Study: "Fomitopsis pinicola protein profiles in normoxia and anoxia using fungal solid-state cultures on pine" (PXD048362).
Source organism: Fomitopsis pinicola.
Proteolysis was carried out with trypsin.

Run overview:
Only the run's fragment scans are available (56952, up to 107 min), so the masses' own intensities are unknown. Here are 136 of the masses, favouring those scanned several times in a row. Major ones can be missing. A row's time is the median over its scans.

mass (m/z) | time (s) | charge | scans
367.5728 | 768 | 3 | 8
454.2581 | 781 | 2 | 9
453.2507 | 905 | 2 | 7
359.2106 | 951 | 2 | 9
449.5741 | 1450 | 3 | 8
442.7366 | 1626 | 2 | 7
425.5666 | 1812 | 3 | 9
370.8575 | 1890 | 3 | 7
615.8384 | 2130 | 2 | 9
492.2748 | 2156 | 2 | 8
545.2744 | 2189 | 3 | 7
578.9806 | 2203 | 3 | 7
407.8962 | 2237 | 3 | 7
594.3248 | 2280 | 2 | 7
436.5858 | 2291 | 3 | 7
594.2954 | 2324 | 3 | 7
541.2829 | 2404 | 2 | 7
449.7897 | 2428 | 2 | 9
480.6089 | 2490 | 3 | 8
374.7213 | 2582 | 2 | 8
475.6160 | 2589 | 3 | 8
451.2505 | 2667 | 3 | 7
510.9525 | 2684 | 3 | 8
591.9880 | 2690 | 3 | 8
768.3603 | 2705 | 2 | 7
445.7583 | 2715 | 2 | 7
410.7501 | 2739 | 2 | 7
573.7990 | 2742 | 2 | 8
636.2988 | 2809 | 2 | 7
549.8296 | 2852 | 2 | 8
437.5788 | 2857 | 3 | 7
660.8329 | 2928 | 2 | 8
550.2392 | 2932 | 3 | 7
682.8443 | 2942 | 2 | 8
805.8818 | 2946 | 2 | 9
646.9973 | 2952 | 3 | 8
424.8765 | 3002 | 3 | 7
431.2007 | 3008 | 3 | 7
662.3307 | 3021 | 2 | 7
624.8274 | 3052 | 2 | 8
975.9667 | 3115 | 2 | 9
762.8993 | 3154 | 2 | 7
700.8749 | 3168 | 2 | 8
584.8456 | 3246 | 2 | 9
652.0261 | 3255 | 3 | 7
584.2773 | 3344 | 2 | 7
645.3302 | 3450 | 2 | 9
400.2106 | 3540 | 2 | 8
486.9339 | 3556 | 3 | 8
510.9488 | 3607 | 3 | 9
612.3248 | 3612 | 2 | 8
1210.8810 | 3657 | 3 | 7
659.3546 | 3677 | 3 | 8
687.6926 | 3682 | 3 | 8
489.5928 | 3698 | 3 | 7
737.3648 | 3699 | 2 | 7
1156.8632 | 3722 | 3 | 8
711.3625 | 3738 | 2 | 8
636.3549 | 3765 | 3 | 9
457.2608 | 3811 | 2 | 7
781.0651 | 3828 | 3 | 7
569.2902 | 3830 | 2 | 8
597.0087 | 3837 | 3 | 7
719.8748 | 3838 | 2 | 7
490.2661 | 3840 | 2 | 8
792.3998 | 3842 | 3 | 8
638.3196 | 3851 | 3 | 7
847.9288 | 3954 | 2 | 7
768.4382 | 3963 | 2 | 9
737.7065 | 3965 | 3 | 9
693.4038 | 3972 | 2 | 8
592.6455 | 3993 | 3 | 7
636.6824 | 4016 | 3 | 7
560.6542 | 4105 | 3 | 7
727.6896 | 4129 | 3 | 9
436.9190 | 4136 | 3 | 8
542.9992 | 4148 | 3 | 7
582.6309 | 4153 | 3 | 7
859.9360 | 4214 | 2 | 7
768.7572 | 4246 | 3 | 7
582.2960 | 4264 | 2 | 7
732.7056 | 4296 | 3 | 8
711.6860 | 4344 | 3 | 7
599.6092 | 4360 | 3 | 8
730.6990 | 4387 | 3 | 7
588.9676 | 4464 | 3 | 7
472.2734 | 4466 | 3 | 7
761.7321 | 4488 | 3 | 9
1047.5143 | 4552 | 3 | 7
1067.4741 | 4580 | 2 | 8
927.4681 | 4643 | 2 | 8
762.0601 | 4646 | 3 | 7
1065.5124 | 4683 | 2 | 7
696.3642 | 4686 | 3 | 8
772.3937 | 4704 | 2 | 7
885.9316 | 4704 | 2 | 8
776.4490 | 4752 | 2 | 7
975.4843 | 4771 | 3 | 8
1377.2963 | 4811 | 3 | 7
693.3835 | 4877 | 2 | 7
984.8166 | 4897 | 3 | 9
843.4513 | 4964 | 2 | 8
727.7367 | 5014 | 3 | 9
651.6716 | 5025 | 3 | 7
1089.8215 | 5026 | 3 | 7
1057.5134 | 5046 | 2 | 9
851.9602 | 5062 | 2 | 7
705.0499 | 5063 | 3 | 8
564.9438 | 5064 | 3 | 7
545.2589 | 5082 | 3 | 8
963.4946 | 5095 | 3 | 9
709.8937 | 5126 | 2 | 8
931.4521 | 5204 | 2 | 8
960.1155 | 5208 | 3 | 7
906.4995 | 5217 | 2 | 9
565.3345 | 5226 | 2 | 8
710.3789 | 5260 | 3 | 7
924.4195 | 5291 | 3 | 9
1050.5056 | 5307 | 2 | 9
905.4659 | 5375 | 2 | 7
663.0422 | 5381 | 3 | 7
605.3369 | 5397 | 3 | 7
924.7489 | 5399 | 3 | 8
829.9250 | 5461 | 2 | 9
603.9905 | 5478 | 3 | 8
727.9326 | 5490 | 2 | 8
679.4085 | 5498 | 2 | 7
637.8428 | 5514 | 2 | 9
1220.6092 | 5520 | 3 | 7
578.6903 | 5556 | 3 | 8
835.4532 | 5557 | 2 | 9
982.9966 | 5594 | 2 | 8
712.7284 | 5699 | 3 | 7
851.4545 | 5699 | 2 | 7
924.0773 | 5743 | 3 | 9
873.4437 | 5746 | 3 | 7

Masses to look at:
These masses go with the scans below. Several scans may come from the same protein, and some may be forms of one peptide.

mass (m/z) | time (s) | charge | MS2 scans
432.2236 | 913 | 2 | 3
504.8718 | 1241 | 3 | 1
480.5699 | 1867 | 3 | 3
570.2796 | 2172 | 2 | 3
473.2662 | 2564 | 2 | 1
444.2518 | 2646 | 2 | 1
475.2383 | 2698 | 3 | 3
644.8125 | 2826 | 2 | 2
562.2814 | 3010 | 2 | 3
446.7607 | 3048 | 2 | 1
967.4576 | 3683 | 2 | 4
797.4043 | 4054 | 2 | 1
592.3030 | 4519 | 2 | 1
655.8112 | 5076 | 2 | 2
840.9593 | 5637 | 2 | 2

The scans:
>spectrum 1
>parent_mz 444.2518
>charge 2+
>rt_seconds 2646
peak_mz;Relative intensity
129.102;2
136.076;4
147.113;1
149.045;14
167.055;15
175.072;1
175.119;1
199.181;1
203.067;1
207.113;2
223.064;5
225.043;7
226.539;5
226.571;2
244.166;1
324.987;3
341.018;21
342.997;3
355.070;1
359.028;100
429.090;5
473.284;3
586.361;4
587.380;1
Possible sequences:
  DSVLNIAR | 0.90
Assignments: 175.072 (a2), 175.119 (y1), 203.067 (b2), 473.284 (y4), 586.361 (y5)

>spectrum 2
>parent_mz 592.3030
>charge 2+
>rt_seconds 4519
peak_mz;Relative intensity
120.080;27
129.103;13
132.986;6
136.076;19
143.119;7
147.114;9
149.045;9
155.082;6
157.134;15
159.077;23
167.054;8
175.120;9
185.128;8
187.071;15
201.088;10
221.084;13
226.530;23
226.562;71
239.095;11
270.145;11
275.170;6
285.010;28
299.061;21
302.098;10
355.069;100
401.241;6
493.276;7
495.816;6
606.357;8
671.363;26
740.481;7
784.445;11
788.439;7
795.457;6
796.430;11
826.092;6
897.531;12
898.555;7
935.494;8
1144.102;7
Possible sequences:
  DADYILAFQK | 0.50
  DADYLLAFQK | 0.50
The I/L forms fit the peaks equally well.
Assignments under the best match: 120.080 (imm(F)), 129.103 (y1-H2O), 136.076 (imm(Y)), 147.114 (y1), 159.077 (a2), 187.071 (b2), 275.170 (y2), 302.098 (b3), 493.276 (y4), 606.357 (y5)

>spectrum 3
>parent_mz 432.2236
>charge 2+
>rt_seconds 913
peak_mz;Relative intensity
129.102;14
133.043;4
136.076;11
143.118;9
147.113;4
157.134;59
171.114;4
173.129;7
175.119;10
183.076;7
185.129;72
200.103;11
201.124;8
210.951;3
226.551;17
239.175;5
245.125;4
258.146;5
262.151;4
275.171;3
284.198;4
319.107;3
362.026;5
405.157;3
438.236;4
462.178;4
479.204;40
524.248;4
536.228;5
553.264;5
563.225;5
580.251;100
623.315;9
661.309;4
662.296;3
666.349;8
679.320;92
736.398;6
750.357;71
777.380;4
Possible sequences:
  IAVTGC(cam)SR | 0.99
Assignments: 133.043 (imm(C(cam))), 143.118 (AV-CO internal), 157.134 (a2), 171.114 (AV internal), 173.129 (VT-CO internal), 175.119 (y1), 185.129 (b2), 201.124 (VT internal), 245.125 (y2-NH3), 258.146 (VTG internal), 262.151 (y2), 284.198 (b3), 319.107 (TGC(cam) internal), 405.157 (y3-NH3), 462.178 (y4-NH3), 479.204 (y4), 563.225 (y5-NH3), 580.251 (y5), 661.309 (y6-H2O), 662.296 (y6-NH3), 679.320 (y6), 750.357 (y7)

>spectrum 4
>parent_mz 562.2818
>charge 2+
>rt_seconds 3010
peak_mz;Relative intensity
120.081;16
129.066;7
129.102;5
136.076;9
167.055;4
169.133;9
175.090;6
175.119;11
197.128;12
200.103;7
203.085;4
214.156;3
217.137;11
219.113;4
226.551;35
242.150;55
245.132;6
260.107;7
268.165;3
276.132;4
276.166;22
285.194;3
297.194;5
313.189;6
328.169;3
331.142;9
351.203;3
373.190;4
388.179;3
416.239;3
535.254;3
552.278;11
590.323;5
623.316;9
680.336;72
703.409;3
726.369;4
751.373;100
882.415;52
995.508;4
Possible sequences:
  GALMAGAFETR | 0.99
Assignments: 120.081 (imm(F)), 129.066 (b2), 175.090 (MA-CO internal), 175.119 (y1), 200.103 (AGA internal), 203.085 (MA internal), 214.156 (a3), 217.137 (LM-CO internal), 219.113 (AF internal), 242.150 (b3), 245.132 (LM internal), 260.107 (MAG internal), 276.132 (GAF internal), 276.166 (y2), 331.142 (MAGA internal), 373.190 (b4), 388.179 (y3-NH3), 535.254 (y4-NH3), 552.278 (y4), 623.316 (y5), 680.336 (y6), 751.373 (y7), 882.415 (y8), 995.508 (y9)

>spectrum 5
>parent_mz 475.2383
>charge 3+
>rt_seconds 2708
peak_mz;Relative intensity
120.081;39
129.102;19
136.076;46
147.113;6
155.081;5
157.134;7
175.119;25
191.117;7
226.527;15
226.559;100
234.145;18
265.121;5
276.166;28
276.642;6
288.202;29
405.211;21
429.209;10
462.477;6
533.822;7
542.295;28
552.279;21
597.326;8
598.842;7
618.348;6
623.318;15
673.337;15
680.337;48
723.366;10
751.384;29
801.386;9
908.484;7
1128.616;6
Against scan 4, the neutral mass is about 300.14 Da heavier. The peaks in common include scan 4's y1, y2, y4, y5, y6 and y7. Shifted by that mass: that scan's b2 to 429.209 (b5 here), b3 to 542.295 (b6 here), b4 to 673.337 (b7 here).
Possible sequences:
  DGKGALMAGAFETR | 0.99
Assignments: 120.081 (imm(F)), 175.119 (y1), 276.166 (y2), 276.642 (y4²⁺), 405.211 (y3), 429.209 (b5), 542.295 (b6), 552.279 (y4), 623.318 (y5), 673.337 (b7), 680.337 (y6), 751.384 (y7), 801.386 (b9)

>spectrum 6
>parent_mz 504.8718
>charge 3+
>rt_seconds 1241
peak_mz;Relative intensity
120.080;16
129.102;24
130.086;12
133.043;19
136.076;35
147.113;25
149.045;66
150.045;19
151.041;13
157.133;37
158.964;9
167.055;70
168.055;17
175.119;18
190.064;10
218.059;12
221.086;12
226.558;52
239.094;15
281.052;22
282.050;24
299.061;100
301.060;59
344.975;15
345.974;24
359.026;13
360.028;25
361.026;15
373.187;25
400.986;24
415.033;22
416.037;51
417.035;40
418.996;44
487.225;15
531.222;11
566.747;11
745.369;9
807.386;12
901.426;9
Possible sequences:
  C(cam)GYAC(cam)SDHASWAK | 0.90
Assignments: 129.102 (y1-H2O), 130.086 (y1-NH3), 133.043 (a1), 136.076 (imm(Y)), 147.113 (y1), 190.064 (a2), 218.059 (b2), 531.222 (y9²⁺), 566.747 (y10²⁺), 901.426 (y8)

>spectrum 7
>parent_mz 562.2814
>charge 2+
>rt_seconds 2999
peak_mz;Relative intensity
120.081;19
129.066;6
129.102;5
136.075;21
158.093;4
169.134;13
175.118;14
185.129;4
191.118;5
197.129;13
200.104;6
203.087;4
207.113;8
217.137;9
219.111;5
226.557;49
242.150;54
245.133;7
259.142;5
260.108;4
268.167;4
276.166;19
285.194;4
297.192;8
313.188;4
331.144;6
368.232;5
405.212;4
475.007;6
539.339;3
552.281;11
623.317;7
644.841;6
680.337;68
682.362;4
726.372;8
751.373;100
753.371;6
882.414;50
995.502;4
Same precursor as scan 4 and at about the same time. Shared peaks include scan 4's y1, y2, y4, y5, y6, y7, y8 and y9.
Possible sequences:
  GALMAGAFETR | 0.99
Assignments: 120.081 (imm(F)), 129.066 (b2), 158.093 (y1-NH3), 175.118 (y1), 185.129 (AL internal), 191.118 (AF-CO internal), 200.104 (AGA internal), 203.087 (MA internal), 217.137 (LM-CO internal), 219.111 (AF internal), 242.150 (b3), 245.133 (LM internal), 259.142 (y2-NH3), 260.108 (MAG internal), 276.166 (y2), 331.144 (MAGA internal), 405.212 (y3), 552.281 (y4), 623.317 (y5), 680.337 (y6), 751.373 (y7), 882.414 (y8), 995.502 (y9)

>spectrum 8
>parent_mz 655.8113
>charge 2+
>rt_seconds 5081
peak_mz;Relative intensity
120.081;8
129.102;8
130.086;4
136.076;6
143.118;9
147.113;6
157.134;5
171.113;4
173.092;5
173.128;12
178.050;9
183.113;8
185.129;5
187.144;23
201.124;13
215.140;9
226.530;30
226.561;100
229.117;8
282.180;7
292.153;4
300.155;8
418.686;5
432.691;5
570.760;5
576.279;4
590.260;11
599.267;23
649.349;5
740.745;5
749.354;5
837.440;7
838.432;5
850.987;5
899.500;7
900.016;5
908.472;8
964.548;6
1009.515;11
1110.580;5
Possible sequences: unassigned

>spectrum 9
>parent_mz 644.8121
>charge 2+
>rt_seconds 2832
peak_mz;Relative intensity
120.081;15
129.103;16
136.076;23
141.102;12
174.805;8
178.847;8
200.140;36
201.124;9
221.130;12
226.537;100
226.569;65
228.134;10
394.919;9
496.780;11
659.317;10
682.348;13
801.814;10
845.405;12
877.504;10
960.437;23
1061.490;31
Possible sequences:
  NLTDYYVSSAR | 0.90
Assignments: 136.076 (imm(Y)), 200.140 (a2), 228.134 (b2), 682.348 (y6), 845.405 (y7), 960.437 (y8), 1061.490 (y9)

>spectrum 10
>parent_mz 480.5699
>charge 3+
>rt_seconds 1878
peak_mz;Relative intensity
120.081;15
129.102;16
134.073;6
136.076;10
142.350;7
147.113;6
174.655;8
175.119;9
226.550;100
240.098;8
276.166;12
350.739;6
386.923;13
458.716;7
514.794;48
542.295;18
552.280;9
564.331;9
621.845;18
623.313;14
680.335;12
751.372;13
Against scan 5, this peptide measures about 15.99 Da heavier. The peaks in common include that scan's b6, y1, y2, y4, y5, y6 and y7.
Possible sequences:
  DGKGALM(ox)AGAFETR | 0.99
Assignments: 120.081 (imm(F)), 175.119 (y1), 276.166 (y2), 542.295 (b6), 552.280 (y4), 623.313 (y5), 680.335 (y6), 751.372 (y7)

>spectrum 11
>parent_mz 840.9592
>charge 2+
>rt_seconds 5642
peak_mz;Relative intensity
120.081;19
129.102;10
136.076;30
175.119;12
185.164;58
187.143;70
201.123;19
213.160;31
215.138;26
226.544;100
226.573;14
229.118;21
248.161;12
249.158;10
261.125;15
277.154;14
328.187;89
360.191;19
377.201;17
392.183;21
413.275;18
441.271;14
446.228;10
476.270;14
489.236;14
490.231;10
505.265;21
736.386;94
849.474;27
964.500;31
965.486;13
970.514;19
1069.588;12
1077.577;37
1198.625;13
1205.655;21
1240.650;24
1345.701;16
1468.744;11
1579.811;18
Possible sequences:
  LVDLYLDIPYVETK | 0.99
Assignments: 129.102 (y1-H2O), 136.076 (imm(Y)), 185.164 (a2), 201.123 (DL-CO internal), 213.160 (b2), 229.118 (DL internal), 248.161 (y2), 249.158 (LY-CO internal), 261.125 (PY internal), 277.154 (LY internal), 328.187 (b3), 360.191 (PYV internal), 377.201 (y3), 392.183 (DLY internal), 413.275 (a4), 441.271 (b4), 476.270 (y4), 489.236 (DIPY internal), 505.265 (DLYL internal), 736.386 (y6), 849.474 (y7), 964.500 (y8), 1077.577 (y9), 1205.655 (b10), 1240.650 (y10), 1468.744 (y12)

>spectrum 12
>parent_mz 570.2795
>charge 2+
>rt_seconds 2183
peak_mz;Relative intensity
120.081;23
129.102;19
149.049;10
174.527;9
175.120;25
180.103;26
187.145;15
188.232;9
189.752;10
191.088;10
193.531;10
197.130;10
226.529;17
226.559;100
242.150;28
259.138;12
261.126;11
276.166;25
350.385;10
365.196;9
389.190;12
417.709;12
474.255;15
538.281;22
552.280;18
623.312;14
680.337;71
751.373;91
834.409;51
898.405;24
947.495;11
Relative to scan 4, the neutral mass is about 16.00 Da heavier. Recurring here: scan 4's b3, y1, y2, y4, y5, y6 and y7. Moved by the same mass: that scan's b4 to 389.190, y8 to 898.405.
Possible sequences:
  GALM(ox)AGAFETR | 0.99
Assignments: 120.081 (imm(F)), 175.120 (y1), 242.150 (b3), 259.138 (y2-NH3), 261.126 (LM(ox) internal), 276.166 (y2), 389.190 (b4), 538.281 (p-CH4SO²⁺), 552.280 (y4), 623.312 (y5), 680.337 (y6), 751.373 (y7), 834.409 (y8-CH4SO), 898.405 (y8), 947.495 (y9-CH4SO)

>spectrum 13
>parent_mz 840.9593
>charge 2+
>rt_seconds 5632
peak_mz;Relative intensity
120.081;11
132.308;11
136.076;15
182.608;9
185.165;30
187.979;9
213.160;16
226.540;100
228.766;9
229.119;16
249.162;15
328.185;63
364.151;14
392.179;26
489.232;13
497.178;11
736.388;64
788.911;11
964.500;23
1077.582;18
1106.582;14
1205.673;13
The same precursor as scan 11 and at about the same time. Shared peaks include scan 11's b2, b3, y6, y8 and y9.
Possible sequences:
  LVDLYLDIPYVETK | 0.90
Assignments: 136.076 (imm(Y)), 185.165 (a2), 213.160 (b2), 229.119 (DL internal), 328.185 (b3), 392.179 (DLY internal), 489.232 (DIPY internal), 736.388 (y6), 964.500 (y8), 1077.582 (y9)

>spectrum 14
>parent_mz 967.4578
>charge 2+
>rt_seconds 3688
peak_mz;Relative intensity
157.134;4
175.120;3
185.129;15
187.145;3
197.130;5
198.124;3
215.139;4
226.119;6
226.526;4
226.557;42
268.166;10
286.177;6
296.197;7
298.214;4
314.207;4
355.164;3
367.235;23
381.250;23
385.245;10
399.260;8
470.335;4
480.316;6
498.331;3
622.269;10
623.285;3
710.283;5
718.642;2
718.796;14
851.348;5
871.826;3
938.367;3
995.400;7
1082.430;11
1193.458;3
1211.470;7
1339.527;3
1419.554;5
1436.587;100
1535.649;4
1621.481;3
Possible sequences:
  IALTVPQESGSGGDTC(cam)WR | 0.99
Assignments: 157.134 (a2), 175.120 (y1), 185.129 (b2), 187.145 (LT-CO internal), 197.130 (VP internal), 198.124 (PQ-CO internal), 215.139 (LT internal), 226.119 (PQ internal), 268.166 (ALT-H2O internal), 286.177 (ALT internal), 296.197 (LTV-H2O internal), 298.214 (b3), 314.207 (LTV internal), 355.164 (PQE internal), 381.250 (b4-H2O), 385.245 (ALTV internal), 399.260 (b4), 470.335 (a5), 480.316 (b5-H2O), 498.331 (b5), 622.269 (y4), 710.283 (y13-NH3²⁺), 718.796 (y13²⁺), 851.348 (y7), 938.367 (y8), 995.400 (y9), 1082.430 (y10), 1193.458 (y11-H2O), 1211.470 (y11), 1339.527 (y12), 1419.554 (y13-NH3), 1436.587 (y13), 1535.649 (y14)

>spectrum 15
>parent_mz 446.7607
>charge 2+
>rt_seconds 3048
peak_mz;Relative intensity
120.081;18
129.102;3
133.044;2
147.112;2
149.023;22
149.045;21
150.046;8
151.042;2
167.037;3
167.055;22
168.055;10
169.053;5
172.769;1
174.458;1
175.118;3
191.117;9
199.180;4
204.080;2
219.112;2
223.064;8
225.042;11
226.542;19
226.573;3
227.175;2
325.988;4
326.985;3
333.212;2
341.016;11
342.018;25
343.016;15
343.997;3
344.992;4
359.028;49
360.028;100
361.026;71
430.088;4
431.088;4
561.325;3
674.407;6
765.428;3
Possible sequences:
  AFIIDSVK | 0.90
Assignments: 120.081 (imm(F)), 129.102 (y1-H2O), 147.112 (y1), 191.117 (a2), 219.112 (b2), 333.212 (y3), 561.325 (y5), 674.407 (y6)

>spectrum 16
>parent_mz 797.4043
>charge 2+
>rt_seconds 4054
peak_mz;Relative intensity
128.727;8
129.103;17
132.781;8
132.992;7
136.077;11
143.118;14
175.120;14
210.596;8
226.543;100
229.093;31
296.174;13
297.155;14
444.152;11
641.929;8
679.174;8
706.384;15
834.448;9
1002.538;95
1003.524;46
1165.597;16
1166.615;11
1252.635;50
Possible sequences:
  GNGISYPAQGIDFVR | 0.99
Assignments: 136.077 (imm(Y)), 175.120 (y1), 229.093 (b3), 297.155 (PAQ internal), 706.384 (y6), 834.448 (y7), 1002.538 (y9), 1165.597 (y10), 1252.635 (y11)

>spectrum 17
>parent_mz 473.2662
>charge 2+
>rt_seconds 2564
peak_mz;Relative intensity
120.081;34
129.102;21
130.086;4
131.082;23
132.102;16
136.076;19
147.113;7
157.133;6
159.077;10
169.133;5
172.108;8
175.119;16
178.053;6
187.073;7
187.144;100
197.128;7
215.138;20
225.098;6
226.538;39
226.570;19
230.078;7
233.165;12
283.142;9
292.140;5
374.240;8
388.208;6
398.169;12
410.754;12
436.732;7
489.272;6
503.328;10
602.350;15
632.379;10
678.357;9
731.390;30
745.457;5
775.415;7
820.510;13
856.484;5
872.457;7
Possible sequences:
  TLEIDNLK | 0.99
Assignments: 129.102 (y1-H2O), 130.086 (y1-NH3), 147.113 (y1), 187.144 (a2), 197.128 (b2-H2O), 215.138 (b2), 374.240 (y3), 489.272 (y4), 602.350 (y5), 731.390 (y6)

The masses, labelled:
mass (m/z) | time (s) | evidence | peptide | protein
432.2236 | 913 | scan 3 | IAVTGC(cam)SR | (4-O-methyl)-D-glucuronate--lignin esterase (S8DUN0)
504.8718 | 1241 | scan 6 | C(cam)GYAC(cam)SDHASWAK | Peptide hydrolase (S8FQM2)
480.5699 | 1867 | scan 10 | DGKGALM(ox)AGAFETR | (4-O-methyl)-D-glucuronate--lignin esterase (S8DUN0)
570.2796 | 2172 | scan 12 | GALM(ox)AGAFETR | (4-O-methyl)-D-glucuronate--lignin esterase (S8DUN0)
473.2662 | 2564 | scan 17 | TLEIDNLK | Peptide hydrolase (S8FQM2)
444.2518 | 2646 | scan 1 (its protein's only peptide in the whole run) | DSVLNIAR | Branched-chain-amino-acid aminotransferase (A0A165UEN5) (rests on one peptide)
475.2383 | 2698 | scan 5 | DGKGALMAGAFETR | (4-O-methyl)-D-glucuronate--lignin esterase (S8DUN0)
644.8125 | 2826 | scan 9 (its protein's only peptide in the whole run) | NLTDYYVSSAR | Kinesin-domain-containing protein (A0A165P3W7) (rests on one peptide)
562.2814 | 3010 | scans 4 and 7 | GALMAGAFETR | (4-O-methyl)-D-glucuronate--lignin esterase (S8DUN0)
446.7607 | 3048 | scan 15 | AFIIDSVK | GH16 domain-containing protein (S8DVW6)
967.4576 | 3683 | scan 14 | IALTVPQESGSGGDTC(cam)WR | (4-O-methyl)-D-glucuronate--lignin esterase (S8DUN0)
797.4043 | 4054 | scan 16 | GNGISYPAQGIDFVR | GH16 domain-containing protein (S8DVW6)
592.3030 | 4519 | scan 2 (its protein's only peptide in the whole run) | DADYILAFQK (I or L uncertain) | histone deacetylase (S8FND2) (rests on one peptide)
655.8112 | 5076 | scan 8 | no label | -
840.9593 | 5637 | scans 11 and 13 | LVDLYLDIPYVETK | Peptide hydrolase (S8FQM2)

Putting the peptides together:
- Scans 3, 4, 5, 7, 10, 12 and 14: 4 peptides of (4-O-methyl)-D-glucuronate--lignin esterase (FOMPIDRAFT_1054633, S8DUN0, Fomitopsis schrenkii). These scans cover residues 201-240 of its 396 residues.
- Scans 6, 11, 13 and 17: 3 peptides of Peptide hydrolase (FOMPIDRAFT_1115220, S8FQM2, Fomitopsis schrenkii). These scans cover residues 109-116 and 306-332 of its 391 residues.
- Scans 15 and 16: 2 peptides of GH16 domain-containing protein (FOMPIDRAFT_57748, S8DVW6, Fomitopsis schrenkii). These scans cover residues 220-234 and 389-396 of its 401 residues.